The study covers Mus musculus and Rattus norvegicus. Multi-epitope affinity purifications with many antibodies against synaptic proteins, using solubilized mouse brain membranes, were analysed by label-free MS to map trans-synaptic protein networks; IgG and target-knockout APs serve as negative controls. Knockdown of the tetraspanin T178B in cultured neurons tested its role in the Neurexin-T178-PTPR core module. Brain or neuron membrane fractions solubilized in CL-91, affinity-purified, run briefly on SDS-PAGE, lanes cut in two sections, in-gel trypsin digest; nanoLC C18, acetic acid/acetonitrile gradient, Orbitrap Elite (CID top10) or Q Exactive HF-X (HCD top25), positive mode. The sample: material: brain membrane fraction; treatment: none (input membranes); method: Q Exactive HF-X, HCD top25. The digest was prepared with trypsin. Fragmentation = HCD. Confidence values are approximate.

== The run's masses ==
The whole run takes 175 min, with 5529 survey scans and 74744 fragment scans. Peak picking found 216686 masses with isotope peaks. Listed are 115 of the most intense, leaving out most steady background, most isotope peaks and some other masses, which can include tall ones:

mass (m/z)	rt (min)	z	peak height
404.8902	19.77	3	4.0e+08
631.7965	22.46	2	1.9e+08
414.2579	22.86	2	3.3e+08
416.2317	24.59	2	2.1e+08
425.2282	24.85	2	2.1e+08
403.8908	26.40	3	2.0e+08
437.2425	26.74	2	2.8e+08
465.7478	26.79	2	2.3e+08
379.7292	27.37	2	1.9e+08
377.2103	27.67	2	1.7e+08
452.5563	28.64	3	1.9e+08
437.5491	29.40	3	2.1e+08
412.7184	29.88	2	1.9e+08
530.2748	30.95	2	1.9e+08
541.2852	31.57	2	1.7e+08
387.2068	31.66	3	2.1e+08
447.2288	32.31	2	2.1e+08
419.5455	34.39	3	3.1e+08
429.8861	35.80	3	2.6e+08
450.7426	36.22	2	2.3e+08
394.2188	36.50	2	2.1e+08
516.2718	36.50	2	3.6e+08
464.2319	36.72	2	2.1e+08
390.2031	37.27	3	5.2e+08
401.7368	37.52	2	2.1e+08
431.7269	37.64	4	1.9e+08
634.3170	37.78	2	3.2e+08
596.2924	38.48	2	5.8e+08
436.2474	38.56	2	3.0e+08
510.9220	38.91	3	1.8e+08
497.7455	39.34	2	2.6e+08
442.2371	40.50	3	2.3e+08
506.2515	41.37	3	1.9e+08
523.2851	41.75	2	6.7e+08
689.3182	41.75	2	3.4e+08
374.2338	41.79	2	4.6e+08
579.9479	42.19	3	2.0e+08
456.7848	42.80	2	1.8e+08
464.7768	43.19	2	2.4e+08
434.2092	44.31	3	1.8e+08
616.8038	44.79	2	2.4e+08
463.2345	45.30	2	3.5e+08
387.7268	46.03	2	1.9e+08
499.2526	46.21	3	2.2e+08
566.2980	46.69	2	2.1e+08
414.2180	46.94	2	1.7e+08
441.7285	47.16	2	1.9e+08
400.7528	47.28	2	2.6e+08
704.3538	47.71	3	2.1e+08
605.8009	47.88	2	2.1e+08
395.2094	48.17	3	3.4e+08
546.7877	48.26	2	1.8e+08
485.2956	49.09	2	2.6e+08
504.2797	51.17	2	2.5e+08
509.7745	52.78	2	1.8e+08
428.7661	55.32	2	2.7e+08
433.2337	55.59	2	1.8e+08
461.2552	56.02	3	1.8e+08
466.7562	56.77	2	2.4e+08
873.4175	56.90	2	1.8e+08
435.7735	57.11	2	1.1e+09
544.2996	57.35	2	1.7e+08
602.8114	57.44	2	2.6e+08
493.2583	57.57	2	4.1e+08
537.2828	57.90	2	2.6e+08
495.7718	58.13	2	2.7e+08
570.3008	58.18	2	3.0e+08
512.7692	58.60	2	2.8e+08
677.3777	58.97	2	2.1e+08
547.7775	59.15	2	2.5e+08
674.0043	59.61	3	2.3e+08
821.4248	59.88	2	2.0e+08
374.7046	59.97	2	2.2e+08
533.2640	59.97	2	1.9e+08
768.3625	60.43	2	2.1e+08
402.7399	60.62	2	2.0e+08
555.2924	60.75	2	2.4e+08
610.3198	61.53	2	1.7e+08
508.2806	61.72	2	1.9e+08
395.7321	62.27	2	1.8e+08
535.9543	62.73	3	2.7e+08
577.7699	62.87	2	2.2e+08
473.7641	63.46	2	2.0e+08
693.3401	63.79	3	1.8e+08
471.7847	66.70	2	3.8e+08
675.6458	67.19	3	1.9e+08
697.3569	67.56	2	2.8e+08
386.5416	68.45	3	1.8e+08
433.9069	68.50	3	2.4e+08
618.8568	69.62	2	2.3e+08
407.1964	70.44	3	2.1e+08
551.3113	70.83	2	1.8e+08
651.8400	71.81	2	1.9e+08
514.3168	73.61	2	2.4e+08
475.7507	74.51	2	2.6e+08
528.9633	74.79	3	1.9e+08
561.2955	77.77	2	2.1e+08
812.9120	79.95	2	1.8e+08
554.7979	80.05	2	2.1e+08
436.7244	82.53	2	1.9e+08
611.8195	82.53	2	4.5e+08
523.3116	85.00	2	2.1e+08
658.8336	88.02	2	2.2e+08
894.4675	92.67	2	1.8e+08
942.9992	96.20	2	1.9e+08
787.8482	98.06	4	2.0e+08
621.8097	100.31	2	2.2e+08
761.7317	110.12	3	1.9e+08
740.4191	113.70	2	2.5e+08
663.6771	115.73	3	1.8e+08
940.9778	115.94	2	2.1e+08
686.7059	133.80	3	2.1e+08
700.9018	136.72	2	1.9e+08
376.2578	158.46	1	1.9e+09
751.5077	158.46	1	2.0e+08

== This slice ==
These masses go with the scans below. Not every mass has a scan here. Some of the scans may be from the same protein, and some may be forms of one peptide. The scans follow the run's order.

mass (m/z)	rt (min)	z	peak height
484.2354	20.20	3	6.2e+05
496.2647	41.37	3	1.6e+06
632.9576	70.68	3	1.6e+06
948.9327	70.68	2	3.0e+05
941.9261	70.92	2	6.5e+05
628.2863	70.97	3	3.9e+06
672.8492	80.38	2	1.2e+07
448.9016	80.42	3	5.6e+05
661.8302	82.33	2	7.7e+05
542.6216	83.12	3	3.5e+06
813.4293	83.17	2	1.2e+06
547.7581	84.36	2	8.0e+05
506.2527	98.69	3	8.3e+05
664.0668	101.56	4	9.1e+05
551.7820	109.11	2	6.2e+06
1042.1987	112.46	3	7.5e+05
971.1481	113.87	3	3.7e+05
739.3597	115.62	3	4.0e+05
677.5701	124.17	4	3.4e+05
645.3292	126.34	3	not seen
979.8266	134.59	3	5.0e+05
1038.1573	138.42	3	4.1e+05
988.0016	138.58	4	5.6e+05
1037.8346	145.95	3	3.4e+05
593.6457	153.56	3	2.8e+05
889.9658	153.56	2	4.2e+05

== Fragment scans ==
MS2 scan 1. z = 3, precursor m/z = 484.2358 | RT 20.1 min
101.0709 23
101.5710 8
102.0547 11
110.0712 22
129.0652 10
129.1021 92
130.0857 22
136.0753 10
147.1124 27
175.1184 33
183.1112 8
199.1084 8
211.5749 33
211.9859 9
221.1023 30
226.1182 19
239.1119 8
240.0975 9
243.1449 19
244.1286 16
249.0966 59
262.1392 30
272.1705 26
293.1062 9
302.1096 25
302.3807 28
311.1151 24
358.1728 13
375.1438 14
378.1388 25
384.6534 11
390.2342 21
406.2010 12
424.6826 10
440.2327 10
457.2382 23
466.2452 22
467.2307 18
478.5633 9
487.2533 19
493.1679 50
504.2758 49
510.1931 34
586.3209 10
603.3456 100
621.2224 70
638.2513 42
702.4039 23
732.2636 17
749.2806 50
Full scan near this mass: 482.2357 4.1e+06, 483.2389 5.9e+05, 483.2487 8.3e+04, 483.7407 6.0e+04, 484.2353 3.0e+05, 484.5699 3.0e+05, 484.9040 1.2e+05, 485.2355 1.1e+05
Ranking:
1. [-17.0265]-QHEDQQVVNKDK | 99%
Protein: Erbin (Erbin, Q80TH2)
Labelled peaks: 101.0709 = Imm-Q; 102.0547 = Imm-E; 110.0712 = Imm-H; 129.1021 = y1-H2O; 130.0857 = y1-NH3; 147.1124 = y1; 221.1023 = a2; 243.1449 = int. NK; 244.1286 = y2-H2O; 249.0966 = b2; 262.1392 = y2; 302.1096 = b5-H2O++; 311.1151 = b5++; 358.1728 = int. NKD; 375.1438 = b6++; 378.1388 = b3; 390.2342 = y3; 424.6826 = b7++; 457.2382 = int. VNKD; 478.5633 = precursor-NH3+++; 487.2533 = y4-NH3; 493.1679 = b4; 504.2758 = y4; 510.1931 = int. HEDQ; 586.3209 = y5-NH3; 603.3456 = y5; 621.2224 = b5; 702.4039 = y6; 732.2636 = b6-NH3; 749.2806 = b6

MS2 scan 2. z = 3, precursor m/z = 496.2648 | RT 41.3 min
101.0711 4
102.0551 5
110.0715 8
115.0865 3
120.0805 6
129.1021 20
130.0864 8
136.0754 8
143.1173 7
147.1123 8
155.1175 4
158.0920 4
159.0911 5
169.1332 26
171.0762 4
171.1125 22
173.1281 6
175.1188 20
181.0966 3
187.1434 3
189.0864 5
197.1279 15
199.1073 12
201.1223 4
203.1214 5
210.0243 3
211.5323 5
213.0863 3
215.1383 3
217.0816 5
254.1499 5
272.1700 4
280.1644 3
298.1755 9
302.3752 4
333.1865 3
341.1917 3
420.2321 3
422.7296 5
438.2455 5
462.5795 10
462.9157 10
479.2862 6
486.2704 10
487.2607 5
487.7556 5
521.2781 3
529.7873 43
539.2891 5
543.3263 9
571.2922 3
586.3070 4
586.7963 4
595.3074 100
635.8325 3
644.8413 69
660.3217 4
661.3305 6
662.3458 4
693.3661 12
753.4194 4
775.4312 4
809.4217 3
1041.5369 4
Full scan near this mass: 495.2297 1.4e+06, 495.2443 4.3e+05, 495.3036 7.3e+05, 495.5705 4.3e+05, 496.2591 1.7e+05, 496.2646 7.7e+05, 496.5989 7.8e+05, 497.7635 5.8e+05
Ranking:
1. TPVMSGSQRPLSAR | 99%
Protein: Erbin (Erbin, Q80TH2)
Labelled peaks: 101.0711 = Imm-Q; 158.0920 = y1-NH3; 169.1332 = int. PV-CO; 171.1125 = a2; 173.1281 = int. LS-CO; 175.1188 = y1; 181.0966 = b2-H2O; 197.1279 = int. PV; 199.1073 = b2; 201.1223 = int. LS; 272.1700 = y5++; 280.1644 = b3-H2O; 298.1755 = b3; 333.1865 = y3; 462.5795 = y13+++; 462.9157 = y13+++ isotope; 486.2704 = y9++; 529.7873 = y10++; 543.3263 = y5; 586.3070 = y11-H2O++; 586.7963 = y11-NH3++; 595.3074 = y11++; 635.8325 = y12-H2O++; 644.8413 = y12++; 693.3661 = y13++

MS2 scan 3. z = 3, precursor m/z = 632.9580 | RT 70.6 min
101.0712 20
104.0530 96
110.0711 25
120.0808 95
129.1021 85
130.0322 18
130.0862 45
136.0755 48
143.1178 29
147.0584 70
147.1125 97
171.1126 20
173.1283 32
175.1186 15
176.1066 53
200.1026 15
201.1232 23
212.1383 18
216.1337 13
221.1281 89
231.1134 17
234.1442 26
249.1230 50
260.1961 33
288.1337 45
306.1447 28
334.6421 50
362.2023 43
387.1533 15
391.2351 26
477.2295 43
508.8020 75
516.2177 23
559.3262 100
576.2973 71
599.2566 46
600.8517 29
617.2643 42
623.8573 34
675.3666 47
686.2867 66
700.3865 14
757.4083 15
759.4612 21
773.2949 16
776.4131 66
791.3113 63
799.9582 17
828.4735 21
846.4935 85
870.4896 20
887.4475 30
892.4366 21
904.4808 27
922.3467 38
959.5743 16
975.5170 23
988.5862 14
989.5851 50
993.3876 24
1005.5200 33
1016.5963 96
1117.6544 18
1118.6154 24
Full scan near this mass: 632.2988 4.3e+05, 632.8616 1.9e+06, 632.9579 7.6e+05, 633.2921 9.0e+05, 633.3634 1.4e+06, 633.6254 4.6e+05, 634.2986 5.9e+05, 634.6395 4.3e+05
Ranking:
1. HGGTYTC[+71.0371]MAQTVVDGASK | 90%
Protein: Contactin-2 (Cntn2, Q61330)
Labelled peaks: 101.0712 = Imm-Q; 104.0530 = Imm-M; 110.0711 = Imm-H; 129.1021 = y1-H2O; 130.0862 = y1-NH3; 136.0755 = Imm-Y; 147.1125 = y1; 216.1337 = y2-H2O; 234.1442 = y2; 362.2023 = y4; 387.1533 = b7-H2O++; 477.2295 = y5; 516.2177 = b5; 576.2973 = y6; 599.2566 = b6-H2O; 617.2643 = b6; 675.3666 = y7; 773.2949 = b7-H2O; 776.4131 = y8; 791.3113 = b7; 887.4475 = y9-NH3; 922.3467 = b8; 975.5170 = y10; 993.3876 = b9

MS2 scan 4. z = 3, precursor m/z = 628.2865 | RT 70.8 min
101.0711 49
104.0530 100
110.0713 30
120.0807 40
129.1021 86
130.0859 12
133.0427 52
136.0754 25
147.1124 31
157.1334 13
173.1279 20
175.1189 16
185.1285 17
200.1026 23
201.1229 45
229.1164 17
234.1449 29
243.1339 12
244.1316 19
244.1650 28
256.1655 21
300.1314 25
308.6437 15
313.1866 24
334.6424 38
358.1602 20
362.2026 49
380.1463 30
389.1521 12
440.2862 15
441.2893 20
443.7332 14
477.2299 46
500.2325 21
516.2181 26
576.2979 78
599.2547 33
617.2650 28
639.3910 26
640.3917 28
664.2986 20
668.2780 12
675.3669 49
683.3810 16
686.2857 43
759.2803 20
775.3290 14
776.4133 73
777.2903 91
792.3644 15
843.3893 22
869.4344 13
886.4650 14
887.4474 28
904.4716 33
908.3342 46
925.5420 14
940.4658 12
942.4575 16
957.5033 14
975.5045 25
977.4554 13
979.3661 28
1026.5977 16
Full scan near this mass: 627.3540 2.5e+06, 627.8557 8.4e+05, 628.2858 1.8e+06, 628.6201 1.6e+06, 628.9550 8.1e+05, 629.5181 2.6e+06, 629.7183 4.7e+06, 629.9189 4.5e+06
Against scan 3, this peptide measures about 14.01 Da lighter. The peaks in common include that scan's y1, y2, y4, y5, y6, y7, y8 and y10. Shifted by that mass: scan 3's b7 to 777.2903, b8 to 908.3342, b9 to 979.3661.
Ranking:
1. HGGTYTC[+57.0215]MAQTVVDGASK | 99%
Protein: Contactin-2 (Cntn2, Q61330)
Labelled peaks: 101.0711 = Imm-Q; 104.0530 = Imm-M; 110.0713 = Imm-H; 129.1021 = y1-H2O; 130.0859 = y1-NH3; 133.0427 = Imm-C(cam); 136.0754 = Imm-Y; 147.1124 = y1; 173.1279 = int. TV-CO; 200.1026 = int. AQ; 201.1229 = int. TV; 234.1449 = y2; 300.1314 = b6-H2O++; 362.2026 = y4; 380.1463 = b7-H2O++; 389.1521 = b7++; 443.7332 = y9-H2O++; 477.2299 = y5; 516.2181 = b5; 576.2979 = y6; 599.2547 = b6-H2O; 617.2650 = b6; 675.3669 = y7; 759.2803 = b7-H2O; 776.4133 = y8; 777.2903 = b7; 886.4650 = y9-H2O; 887.4474 = y9-NH3; 904.4716 = y9; 908.3342 = b8; 957.5033 = y10-H2O; 975.5045 = y10; 979.3661 = b9

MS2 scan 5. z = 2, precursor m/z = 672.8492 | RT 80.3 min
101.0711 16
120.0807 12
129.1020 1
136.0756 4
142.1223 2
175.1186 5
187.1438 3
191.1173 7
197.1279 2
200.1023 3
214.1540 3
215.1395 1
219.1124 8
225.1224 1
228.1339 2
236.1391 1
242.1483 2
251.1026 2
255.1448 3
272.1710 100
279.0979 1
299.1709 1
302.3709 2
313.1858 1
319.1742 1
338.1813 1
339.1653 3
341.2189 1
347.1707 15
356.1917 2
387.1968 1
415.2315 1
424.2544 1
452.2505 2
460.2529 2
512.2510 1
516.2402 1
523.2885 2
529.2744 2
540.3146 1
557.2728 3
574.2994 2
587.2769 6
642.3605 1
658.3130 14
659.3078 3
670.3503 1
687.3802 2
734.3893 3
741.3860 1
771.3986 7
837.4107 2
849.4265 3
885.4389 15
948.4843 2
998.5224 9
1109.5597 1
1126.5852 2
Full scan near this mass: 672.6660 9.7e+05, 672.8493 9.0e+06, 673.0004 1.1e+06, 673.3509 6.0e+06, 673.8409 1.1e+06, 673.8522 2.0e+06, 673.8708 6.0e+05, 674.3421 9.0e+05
Ranking:
1. FAQLNLAAEDPR | 99%
Protein: Contactin-2 (Cntn2, Q61330)
Labelled peaks: 101.0711 = Imm-Q; 120.0807 = Imm-F; 175.1186 = y1; 191.1173 = a2; 200.1023 = int. AQ; 214.1540 = int. QL-CO; 219.1124 = b2; 228.1339 = int. LN; 242.1483 = int. QL; 255.1448 = y2-NH3; 272.1710 = y2; 299.1709 = int. NLA; 313.1858 = int. AQL; 319.1742 = a3; 341.2189 = int. LNL; 347.1707 = b3; 356.1917 = int. QLN; 387.1968 = y3; 460.2529 = b4; 516.2402 = y4; 557.2728 = b5-NH3; 574.2994 = b5; 587.2769 = y5; 658.3130 = y6; 659.3078 = y6 isotope; 670.3503 = b6-NH3; 687.3802 = b6; 741.3860 = b7-NH3; 771.3986 = y7; 885.4389 = y8; 998.5224 = y9; 1109.5597 = y10-NH3; 1126.5852 = y10

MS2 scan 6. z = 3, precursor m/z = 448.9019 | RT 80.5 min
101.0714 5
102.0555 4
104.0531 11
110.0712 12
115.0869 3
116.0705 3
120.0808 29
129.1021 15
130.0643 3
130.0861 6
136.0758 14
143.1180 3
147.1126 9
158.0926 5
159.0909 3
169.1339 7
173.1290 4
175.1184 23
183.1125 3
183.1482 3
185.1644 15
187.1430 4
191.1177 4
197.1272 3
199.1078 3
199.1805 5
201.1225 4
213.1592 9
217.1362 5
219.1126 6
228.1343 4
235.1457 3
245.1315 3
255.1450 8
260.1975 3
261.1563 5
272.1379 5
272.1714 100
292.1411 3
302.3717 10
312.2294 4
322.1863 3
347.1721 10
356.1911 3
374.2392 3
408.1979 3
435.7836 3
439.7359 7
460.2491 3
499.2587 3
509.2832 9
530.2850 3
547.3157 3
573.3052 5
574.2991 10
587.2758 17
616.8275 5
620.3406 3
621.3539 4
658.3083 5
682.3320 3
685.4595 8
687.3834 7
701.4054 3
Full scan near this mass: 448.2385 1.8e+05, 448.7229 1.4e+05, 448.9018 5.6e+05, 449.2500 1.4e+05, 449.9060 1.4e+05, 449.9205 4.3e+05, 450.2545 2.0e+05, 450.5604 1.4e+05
The same neutral mass as scan 5, at another charge and at about the same time. Shared peaks include scan 5's b3, b4, b5, b6, y1, y2, y5 and y6.
Ranking:
1. FAQLNLAAEDPR | 99%
Protein: Contactin-2 (Cntn2, Q61330)
Labelled peaks: 101.0714 = Imm-Q; 102.0555 = Imm-E; 120.0808 = Imm-F; 158.0926 = y1-NH3; 175.1184 = y1; 191.1177 = a2; 219.1126 = b2; 228.1343 = int. LN; 255.1450 = y2-NH3; 272.1714 = y2; 347.1721 = b3; 356.1911 = int. QLN; 460.2491 = b4; 574.2991 = b5; 587.2758 = y5; 658.3083 = y6; 687.3834 = b6

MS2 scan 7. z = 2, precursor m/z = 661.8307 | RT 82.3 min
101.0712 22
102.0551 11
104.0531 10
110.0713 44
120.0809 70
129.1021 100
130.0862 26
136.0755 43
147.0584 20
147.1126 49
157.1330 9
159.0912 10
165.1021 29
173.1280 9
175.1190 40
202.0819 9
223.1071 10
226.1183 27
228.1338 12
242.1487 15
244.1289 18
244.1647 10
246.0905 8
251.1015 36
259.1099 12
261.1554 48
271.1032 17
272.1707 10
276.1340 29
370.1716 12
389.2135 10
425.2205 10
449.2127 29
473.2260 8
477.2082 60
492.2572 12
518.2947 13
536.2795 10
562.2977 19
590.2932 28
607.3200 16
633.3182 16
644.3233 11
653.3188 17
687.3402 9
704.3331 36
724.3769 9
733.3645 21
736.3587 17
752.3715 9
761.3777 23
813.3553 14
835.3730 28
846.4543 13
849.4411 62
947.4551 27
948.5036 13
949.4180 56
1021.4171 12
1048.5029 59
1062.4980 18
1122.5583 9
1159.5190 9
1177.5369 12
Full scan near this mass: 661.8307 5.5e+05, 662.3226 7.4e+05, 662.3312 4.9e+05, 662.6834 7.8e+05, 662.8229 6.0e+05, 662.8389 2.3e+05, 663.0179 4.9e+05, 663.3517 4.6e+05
Ranking:
1. [-17.0265]-QLDHINMNINK | 50%
2. [-17.0265]-QLDHINMNLNK | 50%
Protein: Erbin (Erbin, Q80TH2)
Labelled peaks, taking the likeliest candidate: 101.0712 = Imm-Q; 104.0531 = Imm-M; 110.0713 = Imm-H; 129.1021 = y1-H2O; 130.0862 = y1-NH3; 147.1126 = y1; 244.1289 = y2-NH3; 261.1554 = y2; 449.2127 = a4; 477.2082 = b4; 492.2572 = y8++; 562.2977 = a5; 590.2932 = b5; 653.3188 = precursor-NH3++; 704.3331 = b6; 733.3645 = y6; 835.3730 = b7; 846.4543 = y7; 949.4180 = b8; 1062.4980 = b9; 1159.5190 = b10-NH3

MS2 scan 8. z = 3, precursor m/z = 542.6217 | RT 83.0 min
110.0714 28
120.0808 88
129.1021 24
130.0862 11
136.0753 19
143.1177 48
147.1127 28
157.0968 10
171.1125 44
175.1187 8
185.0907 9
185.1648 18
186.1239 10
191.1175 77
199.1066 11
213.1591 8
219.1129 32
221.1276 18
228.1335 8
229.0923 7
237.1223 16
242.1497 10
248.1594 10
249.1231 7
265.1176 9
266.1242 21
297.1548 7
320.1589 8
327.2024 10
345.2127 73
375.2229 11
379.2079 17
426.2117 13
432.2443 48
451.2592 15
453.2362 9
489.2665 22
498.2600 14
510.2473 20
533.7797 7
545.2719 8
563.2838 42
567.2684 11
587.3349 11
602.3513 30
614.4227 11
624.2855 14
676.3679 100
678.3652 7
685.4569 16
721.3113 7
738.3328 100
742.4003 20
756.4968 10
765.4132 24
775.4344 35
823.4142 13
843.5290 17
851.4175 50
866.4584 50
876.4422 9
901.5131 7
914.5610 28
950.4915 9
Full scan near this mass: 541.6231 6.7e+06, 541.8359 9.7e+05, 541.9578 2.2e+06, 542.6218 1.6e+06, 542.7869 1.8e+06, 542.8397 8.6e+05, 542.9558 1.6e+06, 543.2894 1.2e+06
Ranking:
1. HQLMGGNLVIMSPTK | 99%
Protein: Contactin-2 (Cntn2, Q61330)
Labelled peaks: 110.0714 = Imm-H; 129.1021 = y1-H2O; 130.0862 = y1-NH3; 147.1127 = y1; 157.0968 = int. SP-CO; 171.1125 = int. PT-CO; 185.0907 = int. SP; 185.1648 = int. LV-CO; 199.1066 = int. PT; 213.1591 = int. LV; 228.1335 = int. NL; 229.0923 = int. GGN; 242.1497 = int. QL; 248.1594 = y2; 266.1242 = b2; 327.2024 = y3-H2O; 345.2127 = y3; 379.2079 = b3; 426.2117 = b8++; 432.2443 = y4; 510.2473 = b4; 545.2719 = y5-H2O; 563.2838 = y5; 567.2684 = b5; 624.2855 = b6; 676.3679 = y6; 721.3113 = b7-NH3; 738.3328 = b7; 775.4344 = y7; 823.4142 = a8; 851.4175 = b8; 950.4915 = b9
Probably co-isolated: AFTYINLDK [z=2] - 219.1129 = b2; 320.1589 = b3; 375.2229 = y3; 489.2665 = y4; 602.3513 = y5; 765.4132 = y6; 866.4584 = y7

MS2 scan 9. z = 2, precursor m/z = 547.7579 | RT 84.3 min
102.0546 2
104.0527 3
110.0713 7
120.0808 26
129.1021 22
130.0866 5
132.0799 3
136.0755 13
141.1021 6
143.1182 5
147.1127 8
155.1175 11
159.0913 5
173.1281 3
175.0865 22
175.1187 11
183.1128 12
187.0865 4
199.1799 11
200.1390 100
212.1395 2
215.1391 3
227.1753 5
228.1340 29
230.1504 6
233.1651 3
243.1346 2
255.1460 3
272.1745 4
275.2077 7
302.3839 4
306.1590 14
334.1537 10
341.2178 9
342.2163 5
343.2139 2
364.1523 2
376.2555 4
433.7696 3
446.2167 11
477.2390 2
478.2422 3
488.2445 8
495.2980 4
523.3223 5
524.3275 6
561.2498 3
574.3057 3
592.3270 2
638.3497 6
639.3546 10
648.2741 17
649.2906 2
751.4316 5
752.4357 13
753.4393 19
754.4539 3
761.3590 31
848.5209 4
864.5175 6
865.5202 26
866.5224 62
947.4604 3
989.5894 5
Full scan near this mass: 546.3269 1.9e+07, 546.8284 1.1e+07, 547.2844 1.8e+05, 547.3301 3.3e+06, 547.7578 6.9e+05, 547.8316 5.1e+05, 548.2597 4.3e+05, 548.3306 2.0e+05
Ranking: no reliable match
Seems to contain ions of: NILIDFTKK [z=2] - 147.1127 = y1; 228.1340 = b2; 275.2077 = y2; 341.2178 = b3; 376.2555 = y3; 523.3223 = y4; 638.3497 = y5; 751.4316 = y6; 864.5175 = y7

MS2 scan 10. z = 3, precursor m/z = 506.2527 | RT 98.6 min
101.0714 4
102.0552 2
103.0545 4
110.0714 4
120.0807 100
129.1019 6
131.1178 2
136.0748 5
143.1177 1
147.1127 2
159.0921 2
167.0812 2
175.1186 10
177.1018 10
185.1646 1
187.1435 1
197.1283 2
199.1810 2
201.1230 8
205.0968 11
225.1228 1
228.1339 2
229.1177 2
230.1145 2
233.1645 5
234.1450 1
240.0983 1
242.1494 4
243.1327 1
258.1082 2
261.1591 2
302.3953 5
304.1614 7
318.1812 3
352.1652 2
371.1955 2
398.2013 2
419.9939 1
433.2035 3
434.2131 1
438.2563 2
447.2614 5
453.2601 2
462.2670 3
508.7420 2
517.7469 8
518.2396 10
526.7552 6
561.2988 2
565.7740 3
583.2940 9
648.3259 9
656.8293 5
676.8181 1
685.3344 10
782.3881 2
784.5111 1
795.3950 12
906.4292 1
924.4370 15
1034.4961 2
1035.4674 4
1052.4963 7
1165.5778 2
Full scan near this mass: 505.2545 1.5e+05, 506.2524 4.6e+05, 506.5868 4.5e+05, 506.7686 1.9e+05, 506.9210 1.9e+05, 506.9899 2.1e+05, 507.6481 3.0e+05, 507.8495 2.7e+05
Ranking:
1. FGFLQEFSKEER | 99%
Protein: Contactin-2 (Cntn2, Q61330)
Labelled peaks: 101.0714 = Imm-Q; 102.0552 = Imm-E; 120.0807 = Imm-F; 175.1186 = y1; 177.1018 = a2; 205.0968 = b2; 230.1145 = int. QE-CO; 233.1645 = int. FL-CO; 240.0983 = int. QE-H2O; 242.1494 = int. LQ; 258.1082 = int. QE; 261.1591 = int. FL; 304.1614 = y2; 318.1812 = int. GFL; 352.1652 = b3; 371.1955 = int. LQE; 398.2013 = y6++; 433.2035 = y3; 434.2131 = y3 isotope; 517.7469 = y8-H2O++; 518.2396 = y8-NH3++; 526.7552 = y8++; 561.2988 = y4; 583.2940 = y9++; 648.3259 = y5; 656.8293 = y10++; 676.8181 = y11-NH3++; 685.3344 = y11++; 795.3950 = y6; 906.4292 = y7-H2O; 924.4370 = y7; 1034.4961 = y8-H2O; 1035.4674 = y8-NH3; 1052.4963 = y8; 1165.5778 = y9

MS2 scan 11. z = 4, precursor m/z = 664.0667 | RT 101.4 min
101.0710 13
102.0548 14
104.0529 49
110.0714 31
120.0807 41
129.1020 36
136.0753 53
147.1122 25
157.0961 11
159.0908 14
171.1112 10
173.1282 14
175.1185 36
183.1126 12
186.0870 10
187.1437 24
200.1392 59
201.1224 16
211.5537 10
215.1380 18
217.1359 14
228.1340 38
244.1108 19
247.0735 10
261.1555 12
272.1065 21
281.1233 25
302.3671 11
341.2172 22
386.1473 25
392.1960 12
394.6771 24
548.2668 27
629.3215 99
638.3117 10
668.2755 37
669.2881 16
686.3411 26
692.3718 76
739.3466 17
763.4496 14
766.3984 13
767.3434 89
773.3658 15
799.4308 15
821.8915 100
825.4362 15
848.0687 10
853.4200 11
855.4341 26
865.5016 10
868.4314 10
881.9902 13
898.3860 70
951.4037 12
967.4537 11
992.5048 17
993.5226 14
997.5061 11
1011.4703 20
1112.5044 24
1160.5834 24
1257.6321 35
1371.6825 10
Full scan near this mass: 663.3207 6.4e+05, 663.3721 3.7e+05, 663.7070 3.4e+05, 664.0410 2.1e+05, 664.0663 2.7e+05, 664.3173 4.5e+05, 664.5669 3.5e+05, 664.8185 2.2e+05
Ranking:
1. THEGWGVMLPC[+71.0371]NPPAHYPGLSYR | 90%
Protein: Contactin-2 (Cntn2, Q61330)
Labelled peaks: 102.0548 = Imm-E; 104.0529 = Imm-M; 110.0714 = Imm-H; 129.1020 = int. GV-CO; 136.0753 = Imm-Y; 157.0961 = int. GV; 159.0908 = Imm-W; 171.1112 = int. GL; 173.1282 = int. LS-CO; 175.1185 = y1; 183.1126 = int. LS-H2O; 201.1224 = int. LS; 244.1108 = int. GW; 272.1065 = int. PC[+71.0371]; 386.1473 = int. PC[+71.0371]N; 548.2668 = y14+++; 629.3215 = y11++; 668.2755 = b6; 669.2881 = b6 isotope; 686.3411 = y12++; 692.3718 = y6; 739.3466 = a7; 767.3434 = b7; 773.3658 = y13++; 821.8915 = y14++; 855.4341 = y7; 898.3860 = b8; 1011.4703 = b9; 1160.5834 = y10; 1257.6321 = y11; 1371.6825 = y12

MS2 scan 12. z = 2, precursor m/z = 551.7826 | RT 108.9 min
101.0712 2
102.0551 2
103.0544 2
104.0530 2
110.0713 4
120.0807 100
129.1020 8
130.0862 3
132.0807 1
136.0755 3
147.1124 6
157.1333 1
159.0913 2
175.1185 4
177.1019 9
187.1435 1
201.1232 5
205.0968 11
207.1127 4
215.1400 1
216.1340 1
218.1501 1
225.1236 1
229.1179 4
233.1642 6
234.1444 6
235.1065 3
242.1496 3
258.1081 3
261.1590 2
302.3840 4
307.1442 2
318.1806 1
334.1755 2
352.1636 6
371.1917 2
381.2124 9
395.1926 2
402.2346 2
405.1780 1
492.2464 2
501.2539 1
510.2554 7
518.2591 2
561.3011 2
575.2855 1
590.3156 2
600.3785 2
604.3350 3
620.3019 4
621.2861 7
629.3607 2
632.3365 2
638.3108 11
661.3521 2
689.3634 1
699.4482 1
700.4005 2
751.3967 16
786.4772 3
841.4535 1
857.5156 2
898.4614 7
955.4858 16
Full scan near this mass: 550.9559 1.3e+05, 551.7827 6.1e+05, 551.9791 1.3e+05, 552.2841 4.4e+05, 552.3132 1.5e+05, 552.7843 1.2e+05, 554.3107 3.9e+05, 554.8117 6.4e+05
Compared with scan 10, this peptide measures about 414.19 Da lighter. Shared peaks include that scan's b2 and b3. Moved by the same mass: that scan's y4 to 147.1124 (y1 here), y5 to 234.1444 (y2 here), y6 to 381.2124 (y3 here), y7 to 510.2554 (y4 here), y8 to 638.3108 (y5 here).
Ranking:
1. FGFLQEFSK | 99%
Protein: Contactin-2 (Cntn2, Q61330)
Labelled peaks: 101.0712 = Imm-Q; 102.0551 = Imm-E; 120.0807 = Imm-F; 129.1020 = y1-H2O; 130.0862 = y1-NH3; 147.1124 = y1; 177.1019 = a2; 205.0968 = b2; 207.1127 = int. FS-CO; 216.1340 = y2-H2O; 233.1642 = int. FL-CO; 234.1444 = y2; 235.1065 = int. FS; 242.1496 = int. LQ; 258.1081 = int. QE; 261.1590 = int. FL; 318.1806 = int. GFL; 352.1636 = b3; 371.1917 = int. LQE; 381.2124 = y3; 405.1780 = int. QEF; 492.2464 = y4-H2O; 510.2554 = y4; 518.2591 = int. FLQE; 620.3019 = y5-H2O; 621.2861 = y5-NH3; 638.3108 = y5; 751.3967 = y6; 898.4614 = y7; 955.4858 = y8

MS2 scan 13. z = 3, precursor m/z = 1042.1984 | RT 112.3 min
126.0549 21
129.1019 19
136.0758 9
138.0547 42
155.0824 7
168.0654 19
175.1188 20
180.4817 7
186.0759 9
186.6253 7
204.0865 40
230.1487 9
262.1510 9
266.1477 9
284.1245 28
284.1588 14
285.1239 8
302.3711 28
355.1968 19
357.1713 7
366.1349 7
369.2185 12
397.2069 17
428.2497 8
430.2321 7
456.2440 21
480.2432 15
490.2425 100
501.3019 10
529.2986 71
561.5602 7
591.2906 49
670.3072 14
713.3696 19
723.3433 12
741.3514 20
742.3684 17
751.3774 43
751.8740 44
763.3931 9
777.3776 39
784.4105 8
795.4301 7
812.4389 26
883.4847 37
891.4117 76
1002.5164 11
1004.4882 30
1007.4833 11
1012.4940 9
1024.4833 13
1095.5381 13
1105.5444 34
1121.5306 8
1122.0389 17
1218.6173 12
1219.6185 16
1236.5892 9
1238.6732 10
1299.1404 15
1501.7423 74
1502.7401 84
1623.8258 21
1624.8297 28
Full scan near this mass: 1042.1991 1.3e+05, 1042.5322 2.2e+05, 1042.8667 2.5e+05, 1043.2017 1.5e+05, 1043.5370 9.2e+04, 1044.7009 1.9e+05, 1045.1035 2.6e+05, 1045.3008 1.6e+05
Ranking:
1. TKEAVPSVAPSGLSGGGGAPGELTINWTPMSR | 99%
Protein: Contactin-2 (Cntn2, Q61330)
Labelled peaks: 155.0824 = int. PG; 175.1188 = y1; 230.1487 = b2; 262.1510 = y2; 266.1477 = int. VPS-H2O; 284.1245 = int. PGE; 284.1588 = int. VPS; 285.1239 = int. PGE isotope; 355.1968 = int. AVPS; 397.2069 = int. EAVP; 428.2497 = int. KEAV; 430.2321 = b4; 490.2425 = y4; 501.3019 = a5; 529.2986 = b5; 591.2906 = y5; 713.3696 = b7; 742.3684 = y13-H2O++; 751.3774 = y13++; 751.8740 = y13++ isotope; 777.3776 = y6; 795.4301 = b8-NH3; 812.4389 = b8; 883.4847 = b9; 891.4117 = y7; 1004.4882 = y8; 1105.5444 = y9; 1121.5306 = y23++; 1122.0389 = y23++ isotope; 1218.6173 = y10; 1219.6185 = y10 isotope; 1501.7423 = y13; 1502.7401 = y13 isotope; 1623.8258 = b19; 1624.8297 = b19 isotope

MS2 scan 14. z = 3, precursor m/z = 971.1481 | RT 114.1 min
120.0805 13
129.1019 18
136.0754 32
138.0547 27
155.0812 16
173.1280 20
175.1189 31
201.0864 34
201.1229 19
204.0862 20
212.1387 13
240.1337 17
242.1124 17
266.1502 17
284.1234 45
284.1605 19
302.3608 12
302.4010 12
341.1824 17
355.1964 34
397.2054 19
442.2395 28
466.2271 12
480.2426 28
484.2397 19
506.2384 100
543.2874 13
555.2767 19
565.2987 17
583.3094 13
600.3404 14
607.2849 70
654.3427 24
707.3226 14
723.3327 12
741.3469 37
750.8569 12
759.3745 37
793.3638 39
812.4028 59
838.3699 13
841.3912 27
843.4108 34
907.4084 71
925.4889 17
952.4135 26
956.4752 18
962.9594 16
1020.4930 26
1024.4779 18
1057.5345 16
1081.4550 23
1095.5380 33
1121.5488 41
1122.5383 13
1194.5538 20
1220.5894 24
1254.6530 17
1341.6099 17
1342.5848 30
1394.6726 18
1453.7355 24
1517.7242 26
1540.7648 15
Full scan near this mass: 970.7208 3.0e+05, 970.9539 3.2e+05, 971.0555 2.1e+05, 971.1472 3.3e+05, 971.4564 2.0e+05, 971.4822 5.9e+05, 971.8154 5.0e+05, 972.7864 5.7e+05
Ranking:
1. EAVPSVAPSGLSGGGGAPGELTINWTPM[+15.9949]SR | 90%
Protein: Contactin-2 (Cntn2, Q61330)
Labelled peaks: 155.0812 = int. PG; 173.1280 = int. LS-CO; 175.1189 = y1; 201.0864 = b2; 201.1229 = int. LS; 242.1124 = int. PSG; 266.1502 = int. VPS-H2O; 284.1234 = int. PGE; 284.1605 = int. VPS; 355.1964 = int. AVPS; 397.2054 = b4; 442.2395 = y4-CH4SO; 466.2271 = b5-H2O; 484.2397 = b5; 506.2384 = y4; 543.2874 = y5-CH4SO; 565.2987 = b6-H2O; 583.3094 = b6; 607.2849 = y5; 654.3427 = b7; 750.8569 = y13-NH3++; 759.3745 = y13++; 793.3638 = y6; 843.4108 = y16-NH3++; 907.4084 = y7; 1020.4930 = y8; 1057.5345 = y9-CH4SO; 1121.5488 = y9; 1122.5383 = y9 isotope; 1394.6726 = b17; 1453.7355 = y13-CH4SO; 1517.7242 = y13

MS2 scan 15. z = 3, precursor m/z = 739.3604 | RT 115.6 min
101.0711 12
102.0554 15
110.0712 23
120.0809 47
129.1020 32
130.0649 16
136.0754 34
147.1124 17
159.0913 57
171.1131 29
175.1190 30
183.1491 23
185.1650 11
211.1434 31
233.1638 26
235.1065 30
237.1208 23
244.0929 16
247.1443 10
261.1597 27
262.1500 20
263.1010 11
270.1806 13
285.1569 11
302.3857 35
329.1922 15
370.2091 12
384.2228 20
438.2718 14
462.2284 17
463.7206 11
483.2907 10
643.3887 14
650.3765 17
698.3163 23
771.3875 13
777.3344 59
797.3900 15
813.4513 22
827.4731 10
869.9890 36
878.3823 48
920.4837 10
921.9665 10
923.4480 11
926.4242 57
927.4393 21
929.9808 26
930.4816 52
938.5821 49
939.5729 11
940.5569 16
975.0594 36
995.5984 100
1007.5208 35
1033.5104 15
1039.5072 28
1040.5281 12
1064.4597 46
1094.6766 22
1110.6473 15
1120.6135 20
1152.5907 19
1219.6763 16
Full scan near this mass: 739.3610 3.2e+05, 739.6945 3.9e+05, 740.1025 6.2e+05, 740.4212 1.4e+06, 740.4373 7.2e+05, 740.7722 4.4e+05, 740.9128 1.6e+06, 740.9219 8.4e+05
Ranking:
1. HVEFQGVEILWTGEEAESR | 99%
Protein: PH and SEC7 domain-containing protein 3 (Psd3, Q2PFD7)
Labelled peaks: 101.0711 = Imm-Q; 102.0554 = Imm-E; 110.0712 = Imm-H; 120.0809 = Imm-F; 159.0913 = Imm-W; 175.1190 = y1; 262.1500 = y2; 285.1569 = int. QGV; 462.2284 = y4; 463.7206 = b8++; 698.3163 = b6; 777.3344 = y7; 797.3900 = b7; 878.3823 = y8; 926.4242 = b8; 927.4393 = b8 isotope; 1039.5072 = b9; 1040.5281 = b9 isotope; 1064.4597 = y9; 1152.5907 = b10
Probably co-isolated: VGINVGPVVAGVIGAR [z=2] - 270.1806 = b3; 384.2228 = b4; 483.2907 = b5; 643.3887 = y7; 938.5821 = y10; 995.5984 = y11; 1094.6766 = y12

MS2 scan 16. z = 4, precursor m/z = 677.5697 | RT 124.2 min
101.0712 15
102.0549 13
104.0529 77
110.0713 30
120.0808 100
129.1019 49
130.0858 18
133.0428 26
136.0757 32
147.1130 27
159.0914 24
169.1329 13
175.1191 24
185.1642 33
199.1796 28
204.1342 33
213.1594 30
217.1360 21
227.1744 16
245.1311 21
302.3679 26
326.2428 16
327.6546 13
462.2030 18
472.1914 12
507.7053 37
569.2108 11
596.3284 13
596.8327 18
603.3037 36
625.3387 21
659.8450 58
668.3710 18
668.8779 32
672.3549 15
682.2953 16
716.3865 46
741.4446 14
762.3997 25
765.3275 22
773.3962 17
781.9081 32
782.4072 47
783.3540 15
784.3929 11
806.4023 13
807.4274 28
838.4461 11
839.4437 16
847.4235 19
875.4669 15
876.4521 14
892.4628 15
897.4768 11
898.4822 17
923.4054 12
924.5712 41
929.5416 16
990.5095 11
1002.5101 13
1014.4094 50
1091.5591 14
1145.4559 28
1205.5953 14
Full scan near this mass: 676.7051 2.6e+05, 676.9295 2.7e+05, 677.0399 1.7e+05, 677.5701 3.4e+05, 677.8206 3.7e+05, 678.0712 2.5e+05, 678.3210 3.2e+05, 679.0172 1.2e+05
Ranking:
1. DGVHC[+57.0215]LTC[+57.0215]AMMLLNTDLHGHNIGK | 99%
Protein: a variant or close relative of PH and SEC7 domain-containing protein 3 (Psd3, Q2PFD7)
Labelled peaks: 104.0529 = Imm-M; 110.0713 = Imm-H; 129.1019 = y1-H2O; 130.0858 = y1-NH3; 133.0428 = Imm-C(cam); 147.1130 = y1; 199.1796 = int. LL-CO; 204.1342 = y2; 217.1360 = int. ML-CO; 227.1744 = int. LL; 245.1311 = int. ML; 472.1914 = b8++; 507.7053 = b9++; 569.2108 = b5; 603.3037 = y11++; 625.3387 = y6; 659.8450 = y12++; 682.2953 = b6; 716.3865 = y13++; 762.3997 = y7; 765.3275 = b7-H2O; 773.3962 = y14-NH3++; 781.9081 = y14++; 782.4072 = y14++ isotope; 783.3540 = b7; 847.4235 = y15++; 990.5095 = y9; 1014.4094 = b9; 1091.5591 = y10; 1145.4559 = b10; 1205.5953 = y11

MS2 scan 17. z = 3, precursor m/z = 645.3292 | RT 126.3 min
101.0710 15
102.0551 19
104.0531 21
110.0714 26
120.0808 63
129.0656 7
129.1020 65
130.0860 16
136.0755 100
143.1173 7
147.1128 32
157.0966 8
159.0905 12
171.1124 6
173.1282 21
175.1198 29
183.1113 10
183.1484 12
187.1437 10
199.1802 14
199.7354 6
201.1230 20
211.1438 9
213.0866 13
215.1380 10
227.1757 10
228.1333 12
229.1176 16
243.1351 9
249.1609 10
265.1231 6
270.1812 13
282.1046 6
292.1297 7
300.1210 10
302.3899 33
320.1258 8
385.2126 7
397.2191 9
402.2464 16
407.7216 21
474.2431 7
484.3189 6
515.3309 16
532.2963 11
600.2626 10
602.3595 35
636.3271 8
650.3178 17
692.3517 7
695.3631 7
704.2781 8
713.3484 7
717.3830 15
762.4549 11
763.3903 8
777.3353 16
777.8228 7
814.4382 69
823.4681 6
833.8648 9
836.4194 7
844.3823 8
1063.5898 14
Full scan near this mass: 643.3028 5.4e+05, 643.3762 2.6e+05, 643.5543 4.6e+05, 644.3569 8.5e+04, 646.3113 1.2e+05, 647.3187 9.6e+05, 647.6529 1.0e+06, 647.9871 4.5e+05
Ranking:
1. IDENQLMYLPDSIGGLR | 99%
Protein: Erbin (Erbin, Q80TH2)
Labelled peaks: 101.0710 = Imm-Q; 102.0551 = Imm-E; 104.0531 = Imm-M; 136.0755 = Imm-Y; 175.1198 = y1; 201.1230 = a2; 228.1333 = int. IGG; 229.1176 = b2; 282.1046 = int. PDS-H2O; 300.1210 = int. PDS; 385.2126 = y4-NH3; 402.2464 = y4; 407.7216 = y8++; 515.3309 = y5; 600.2626 = b5; 602.3595 = y6; 713.3484 = b6; 717.3830 = y7; 814.4382 = y8; 844.3823 = b7

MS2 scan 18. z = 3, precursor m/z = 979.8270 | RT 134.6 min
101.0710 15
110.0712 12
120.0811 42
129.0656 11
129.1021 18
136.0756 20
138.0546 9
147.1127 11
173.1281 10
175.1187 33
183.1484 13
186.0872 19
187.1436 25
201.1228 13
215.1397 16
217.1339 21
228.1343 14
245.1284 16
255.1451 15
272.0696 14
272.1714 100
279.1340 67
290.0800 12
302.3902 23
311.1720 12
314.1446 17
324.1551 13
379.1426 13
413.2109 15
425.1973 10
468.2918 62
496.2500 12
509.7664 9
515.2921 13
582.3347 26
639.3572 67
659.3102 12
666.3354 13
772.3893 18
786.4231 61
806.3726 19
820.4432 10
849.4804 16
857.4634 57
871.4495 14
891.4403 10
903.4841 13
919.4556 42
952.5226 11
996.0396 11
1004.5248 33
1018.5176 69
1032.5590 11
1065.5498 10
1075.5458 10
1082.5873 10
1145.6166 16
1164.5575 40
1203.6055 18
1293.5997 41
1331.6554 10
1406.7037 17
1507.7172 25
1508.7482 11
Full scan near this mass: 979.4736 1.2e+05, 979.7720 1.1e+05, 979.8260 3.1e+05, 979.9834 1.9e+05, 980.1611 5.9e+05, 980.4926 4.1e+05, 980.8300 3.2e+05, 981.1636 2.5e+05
Ranking:
1. FPPETYALVGQQVTLEC[+57.0215]FAFGNPVPR | 99%
Protein: Contactin-2 (Cntn2, Q61330)
Labelled peaks: 101.0710 = Imm-Q; 120.0811 = Imm-F; 136.0756 = Imm-Y; 173.1281 = int. VT-CO; 175.1187 = y1; 186.0872 = int. GQ; 187.1436 = int. TL-CO; 201.1228 = int. VT; 215.1397 = int. TL; 217.1339 = a2; 228.1343 = int. QV; 245.1284 = b2; 255.1451 = y2-NH3; 272.0696 = int. EC[+57.0215]-H2O; 272.1714 = y2; 290.0800 = int. EC[+57.0215]; 311.1720 = int. NPV; 314.1446 = int. GQQ; 324.1551 = int. PPE; 379.1426 = int. C[+57.0215]FA; 413.2109 = int. VGQQ; 425.1973 = int. PPET; 468.2918 = y4; 582.3347 = y5; 639.3572 = y6; 659.3102 = int. PPETYA; 786.4231 = y7; 806.3726 = b7; 857.4634 = y8; 919.4556 = b8; 1004.5248 = y9; 1018.5176 = b9; 1075.5458 = b10; 1164.5575 = y10; 1203.6055 = b11; 1293.5997 = y11; 1331.6554 = b12; 1406.7037 = y12; 1507.7172 = y13

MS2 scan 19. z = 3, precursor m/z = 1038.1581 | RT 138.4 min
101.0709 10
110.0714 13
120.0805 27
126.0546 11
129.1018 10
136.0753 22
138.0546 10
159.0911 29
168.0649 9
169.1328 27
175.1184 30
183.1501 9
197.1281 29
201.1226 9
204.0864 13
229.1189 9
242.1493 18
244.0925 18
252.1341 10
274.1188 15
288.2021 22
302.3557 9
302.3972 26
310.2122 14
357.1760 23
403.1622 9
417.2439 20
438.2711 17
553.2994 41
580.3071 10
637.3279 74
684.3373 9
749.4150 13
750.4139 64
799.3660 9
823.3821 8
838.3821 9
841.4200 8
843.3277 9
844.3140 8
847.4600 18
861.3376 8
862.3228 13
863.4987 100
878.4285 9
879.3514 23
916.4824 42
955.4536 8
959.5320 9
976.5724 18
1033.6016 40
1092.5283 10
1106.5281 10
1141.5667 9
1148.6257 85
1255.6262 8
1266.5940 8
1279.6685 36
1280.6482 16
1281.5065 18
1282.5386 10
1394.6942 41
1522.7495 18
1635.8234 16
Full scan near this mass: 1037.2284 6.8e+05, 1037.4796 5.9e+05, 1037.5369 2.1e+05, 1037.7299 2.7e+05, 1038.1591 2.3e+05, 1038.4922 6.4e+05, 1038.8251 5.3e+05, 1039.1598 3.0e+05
Ranking:
1. GSSSSEMNVSWEPVLQDMN[+0.9840]GILLGYEIR | 99%
Protein: Contactin-2 (Cntn2, Q61330)
Labelled peaks: 101.0709 = Imm-Q; 136.0753 = Imm-Y; 159.0911 = Imm-W; 169.1328 = int. PV-CO; 175.1184 = y1; 197.1281 = int. PV; 242.1493 = int. LQ; 244.0925 = int. QD; 274.1188 = int. SW; 288.2021 = y2; 310.2122 = int. PVL; 357.1760 = int. LQD; 403.1622 = int. SWE; 417.2439 = y3; 438.2711 = int. PVLQ; 553.2994 = int. PVLQD; 580.3071 = y4; 637.3279 = y5; 684.3373 = int. PVLQDM; 750.4139 = y6; 861.3376 = b9-H2O; 862.3228 = b9-NH3; 863.4987 = y7; 879.3514 = b9; 916.4824 = y16++; 976.5724 = y8; 1033.6016 = y9; 1148.6257 = y10; 1279.6685 = y11; 1281.5065 = b12; 1394.6942 = y12; 1522.7495 = y13; 1635.8234 = y14

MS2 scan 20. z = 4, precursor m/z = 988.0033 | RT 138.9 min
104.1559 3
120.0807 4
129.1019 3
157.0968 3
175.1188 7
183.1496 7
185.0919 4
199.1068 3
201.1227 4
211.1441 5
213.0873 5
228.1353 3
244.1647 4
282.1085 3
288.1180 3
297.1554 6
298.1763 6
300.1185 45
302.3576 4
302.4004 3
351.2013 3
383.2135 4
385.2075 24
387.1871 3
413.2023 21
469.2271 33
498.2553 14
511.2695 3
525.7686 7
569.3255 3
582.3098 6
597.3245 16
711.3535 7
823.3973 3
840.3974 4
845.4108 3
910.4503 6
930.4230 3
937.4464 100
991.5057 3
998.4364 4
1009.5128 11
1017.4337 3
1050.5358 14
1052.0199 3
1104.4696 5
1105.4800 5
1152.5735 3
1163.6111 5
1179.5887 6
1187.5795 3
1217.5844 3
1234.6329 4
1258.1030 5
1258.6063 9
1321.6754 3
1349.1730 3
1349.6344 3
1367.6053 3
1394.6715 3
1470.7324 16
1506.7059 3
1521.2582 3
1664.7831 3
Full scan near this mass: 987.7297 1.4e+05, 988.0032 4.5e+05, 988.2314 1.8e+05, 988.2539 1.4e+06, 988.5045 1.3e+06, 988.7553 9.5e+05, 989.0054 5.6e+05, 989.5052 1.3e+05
Ranking:
1. SPDIPLSAEVPTEENLSLHIQEDLSALLPEEAQAHR | 90%
Protein: PH and SEC7 domain-containing protein 3 (Psd3, Q2PFD7)
Labelled peaks: 157.0968 = a2; 175.1188 = y1; 183.1496 = int. IP-CO; 185.0919 = b2; 199.1068 = int. PT; 201.1227 = int. LS; 211.1441 = int. IP; 213.0873 = int. PD; 228.1353 = int. NL; 282.1085 = b3-H2O; 288.1180 = int. SAE; 298.1763 = int. PLS; 300.1185 = b3; 383.2135 = y3; 385.2075 = a4; 387.1871 = int. SAEV; 413.2023 = b4; 469.2271 = y8++; 498.2553 = int. PLSAE; 511.2695 = y4; 525.7686 = y9++; 582.3098 = y5; 597.3245 = int. PLSAEV; 711.3535 = y6; 840.3974 = y7; 910.4503 = b9; 937.4464 = y8; 991.5057 = b10-H2O; 1009.5128 = b10; 1050.5358 = y9; 1163.6111 = y10; 1179.5887 = y32+++; 1258.1030 = b23++; 1258.6063 = b23++ isotope; 1321.6754 = y12; 1349.1730 = b25-H2O++; 1470.7324 = y26++

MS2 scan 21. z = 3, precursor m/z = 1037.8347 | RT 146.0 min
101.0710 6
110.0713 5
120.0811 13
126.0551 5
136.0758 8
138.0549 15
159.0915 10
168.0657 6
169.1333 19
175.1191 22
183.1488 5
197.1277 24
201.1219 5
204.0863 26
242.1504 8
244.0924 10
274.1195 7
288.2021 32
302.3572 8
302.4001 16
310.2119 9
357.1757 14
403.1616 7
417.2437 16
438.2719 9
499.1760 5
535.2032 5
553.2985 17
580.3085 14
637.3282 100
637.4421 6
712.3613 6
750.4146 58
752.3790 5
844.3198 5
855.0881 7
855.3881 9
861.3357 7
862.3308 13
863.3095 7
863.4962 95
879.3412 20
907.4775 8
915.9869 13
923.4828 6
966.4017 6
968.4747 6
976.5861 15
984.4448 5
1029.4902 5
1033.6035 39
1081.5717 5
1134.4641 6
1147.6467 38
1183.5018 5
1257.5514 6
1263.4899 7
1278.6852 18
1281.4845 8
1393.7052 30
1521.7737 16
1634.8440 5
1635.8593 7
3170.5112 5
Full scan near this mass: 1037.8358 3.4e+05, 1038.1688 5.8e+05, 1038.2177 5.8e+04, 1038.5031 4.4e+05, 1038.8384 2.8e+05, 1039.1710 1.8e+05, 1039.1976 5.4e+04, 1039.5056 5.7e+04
Compared with scan 19, the neutral mass is about 0.97 Da lighter. The peaks in common include scan 19's y2, y3, y4, y5, y6, y7, y8 and y9. Shifted by that mass: scan 19's y10 to 1147.6467, y11 to 1278.6852, y12 to 1393.7052, y13 to 1521.7737, y14 to 1634.8440.
Ranking:
1. GSSSSEMNVSWEPVLQDMNGILLGYEIR | 99%
Protein: Contactin-2 (Cntn2, Q61330)
Labelled peaks: 101.0710 = Imm-Q; 136.0758 = Imm-Y; 159.0915 = Imm-W; 169.1333 = int. PV-CO; 175.1191 = y1; 197.1277 = int. PV; 242.1504 = int. LQ; 244.0924 = int. QD; 274.1195 = int. SW; 288.2021 = y2; 310.2119 = int. PVL; 357.1757 = int. LQD; 403.1616 = int. SWE; 417.2437 = y3; 438.2719 = int. PVLQ; 535.2032 = b6; 553.2985 = int. PVLQD; 580.3085 = y4; 637.3282 = y5; 750.4146 = y6; 752.3790 = y13-H2O++; 861.3357 = b9-H2O; 862.3308 = b9-NH3; 863.4962 = y7; 879.3412 = b9; 907.4775 = y16-NH3++; 915.9869 = y16++; 976.5861 = y8; 1033.6035 = y9; 1134.4641 = b11-H2O; 1147.6467 = y10; 1263.4899 = b12-H2O; 1278.6852 = y11; 1281.4845 = b12; 1393.7052 = y12; 1521.7737 = y13; 1634.8440 = y14; 1635.8593 = y14 isotope

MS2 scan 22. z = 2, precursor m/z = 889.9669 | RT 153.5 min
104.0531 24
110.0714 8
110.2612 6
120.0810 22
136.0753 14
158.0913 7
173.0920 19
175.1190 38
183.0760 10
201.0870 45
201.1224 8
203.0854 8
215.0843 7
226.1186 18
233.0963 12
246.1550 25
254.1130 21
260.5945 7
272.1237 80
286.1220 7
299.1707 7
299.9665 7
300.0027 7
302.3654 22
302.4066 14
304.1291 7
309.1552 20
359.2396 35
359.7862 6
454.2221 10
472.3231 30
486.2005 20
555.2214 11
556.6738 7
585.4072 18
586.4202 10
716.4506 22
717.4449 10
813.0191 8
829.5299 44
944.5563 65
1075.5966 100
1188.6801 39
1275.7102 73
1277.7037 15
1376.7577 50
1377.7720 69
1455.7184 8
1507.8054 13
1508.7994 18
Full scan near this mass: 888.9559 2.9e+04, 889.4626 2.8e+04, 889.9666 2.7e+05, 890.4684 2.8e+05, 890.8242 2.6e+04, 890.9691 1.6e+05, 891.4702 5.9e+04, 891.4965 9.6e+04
Ranking:
1. EAAMTSLMDLMLLLAR | 99%
Protein: Tubulin-specific chaperone D (Tbcd, Q8BYA0)
Labelled peaks: 104.0531 = Imm-M; 158.0913 = y1-NH3; 173.0920 = a2; 175.1190 = y1; 183.0760 = b2-H2O; 201.0870 = b2; 201.1224 = int. SL; 203.0854 = int. AM; 215.0843 = int. MT-H2O; 233.0963 = int. MT; 246.1550 = y2; 254.1130 = b3-H2O; 272.1237 = b3; 286.1220 = int. AMT-H2O; 304.1291 = int. AMT; 359.2396 = y3; 472.3231 = y4; 486.2005 = b5-H2O; 585.4072 = y5; 586.4202 = y5 isotope; 716.4506 = y6; 717.4449 = y6 isotope; 829.5299 = y7; 944.5563 = y8; 1075.5966 = y9; 1188.6801 = y10; 1275.7102 = y11; 1376.7577 = y12; 1377.7720 = y12 isotope; 1507.8054 = y13; 1508.7994 = y13 isotope

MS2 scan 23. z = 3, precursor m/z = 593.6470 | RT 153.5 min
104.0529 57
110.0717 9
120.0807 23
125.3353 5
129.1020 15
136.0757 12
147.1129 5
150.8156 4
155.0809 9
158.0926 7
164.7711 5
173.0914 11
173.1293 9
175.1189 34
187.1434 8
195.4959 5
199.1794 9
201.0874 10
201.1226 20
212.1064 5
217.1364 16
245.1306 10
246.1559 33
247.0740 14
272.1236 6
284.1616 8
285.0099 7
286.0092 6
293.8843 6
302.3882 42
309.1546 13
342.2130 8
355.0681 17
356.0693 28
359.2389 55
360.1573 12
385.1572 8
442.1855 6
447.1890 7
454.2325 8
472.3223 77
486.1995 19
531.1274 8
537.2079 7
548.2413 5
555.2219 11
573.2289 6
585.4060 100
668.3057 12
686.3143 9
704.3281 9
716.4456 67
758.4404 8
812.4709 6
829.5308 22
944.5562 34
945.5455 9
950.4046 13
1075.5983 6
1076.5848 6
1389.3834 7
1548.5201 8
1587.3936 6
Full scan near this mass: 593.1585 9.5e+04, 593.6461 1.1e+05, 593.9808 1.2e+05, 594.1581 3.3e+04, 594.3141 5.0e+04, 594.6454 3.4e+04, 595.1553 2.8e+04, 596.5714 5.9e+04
Same neutral mass as scan 22, at another charge and at about the same time. The peaks in common include scan 22's y2, y3, y4, y5, y6, y7, y8 and y9.
Ranking:
1. EAAMTSLMDLMLLLAR | 99%
Protein: Tubulin-specific chaperone D (Tbcd, Q8BYA0)
Labelled peaks: 104.0529 = Imm-M; 158.0926 = y1-NH3; 173.0914 = a2; 173.1293 = int. SL-CO; 175.1189 = y1; 201.0874 = b2; 201.1226 = int. SL; 217.1364 = int. LM-CO; 245.1306 = int. LM; 246.1559 = y2; 247.0740 = int. MD; 272.1236 = b3; 342.2130 = y3-NH3; 359.2389 = y3; 360.1573 = int. LMD; 385.1572 = b4-H2O; 447.1890 = int. SLMD; 472.3223 = y4; 486.1995 = b5-H2O; 573.2289 = b6-H2O; 585.4060 = y5; 686.3143 = b7-H2O; 704.3281 = b7; 716.4456 = y6; 829.5308 = y7; 944.5562 = y8; 945.5455 = y8 isotope; 950.4046 = b9; 1075.5983 = y9; 1076.5848 = y9 isotope

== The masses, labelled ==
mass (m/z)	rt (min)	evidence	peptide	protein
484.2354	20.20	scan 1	[-17.0265]-QHEDQQVVNKDK	Erbin
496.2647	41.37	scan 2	TPVMSGSQRPLSAR	Erbin
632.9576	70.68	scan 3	HGGTYTC[+71.0371]MAQTVVDGASK	Cntn2
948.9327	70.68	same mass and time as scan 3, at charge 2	HGGTYTC[+71.0371]MAQTVVDGASK	Cntn2
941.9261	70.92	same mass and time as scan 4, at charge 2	HGGTYTC[+57.0215]MAQTVVDGASK	Cntn2
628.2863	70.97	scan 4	HGGTYTC[+57.0215]MAQTVVDGASK	Cntn2
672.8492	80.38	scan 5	FAQLNLAAEDPR	Cntn2
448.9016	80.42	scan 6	FAQLNLAAEDPR	Cntn2
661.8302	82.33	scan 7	[-17.0265]-QLDHINMNINK (I or L uncertain)	Erbin
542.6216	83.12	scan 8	HQLMGGNLVIMSPTK	Cntn2
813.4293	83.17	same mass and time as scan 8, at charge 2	HQLMGGNLVIMSPTK	Cntn2
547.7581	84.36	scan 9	not assigned	-
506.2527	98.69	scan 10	FGFLQEFSKEER	Cntn2
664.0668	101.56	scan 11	THEGWGVMLPC[+71.0371]NPPAHYPGLSYR	Cntn2
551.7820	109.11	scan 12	FGFLQEFSK	Cntn2
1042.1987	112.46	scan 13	TKEAVPSVAPSGLSGGGGAPGELTINWTPMSR	Cntn2
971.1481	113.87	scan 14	EAVPSVAPSGLSGGGGAPGELTINWTPM[+15.9949]SR	Cntn2
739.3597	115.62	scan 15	HVEFQGVEILWTGEEAESR	Psd3
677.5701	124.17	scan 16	DGVHC[+57.0215]LTC[+57.0215]AMMLLNTDLHGHNIGK	a variant or close relative of Psd3
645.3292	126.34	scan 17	IDENQLMYLPDSIGGLR	Erbin
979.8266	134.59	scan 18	FPPETYALVGQQVTLEC[+57.0215]FAFGNPVPR	Cntn2
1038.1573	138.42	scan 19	GSSSSEMNVSWEPVLQDMN[+0.9840]GILLGYEIR	Cntn2
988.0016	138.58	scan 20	SPDIPLSAEVPTEENLSLHIQEDLSALLPEEAQAHR	Psd3
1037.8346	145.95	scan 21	GSSSSEMNVSWEPVLQDMNGILLGYEIR	Cntn2
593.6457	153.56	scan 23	EAAMTSLMDLMLLLAR	Tbcd
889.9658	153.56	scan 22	EAAMTSLMDLMLLLAR	Tbcd

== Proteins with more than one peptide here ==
- Scans 1, 2, 7 and 17: 4 peptides of Erbin (Erbin, Q80TH2). These scans cover residues 283-299, 520-531, 756-766 and 1109-1122 of its 1402 residues.
- Scans 3, 4, 5, 6, 8, 10, 11, 12, 13, 14, 18, 19 and 21: 10 peptides of Contactin-2 (Cntn2, Q61330). These scans cover residues 90-104, 131-142, 147-169, 226-237, 247-272, 583-600, 707-738 and 825-852 of its 1040 residues.
- Scans 15, 16 and 20: 3 peptides of PH and SEC7 domain-containing protein 3 (Psd3, Q2PFD7) or of its close relatives.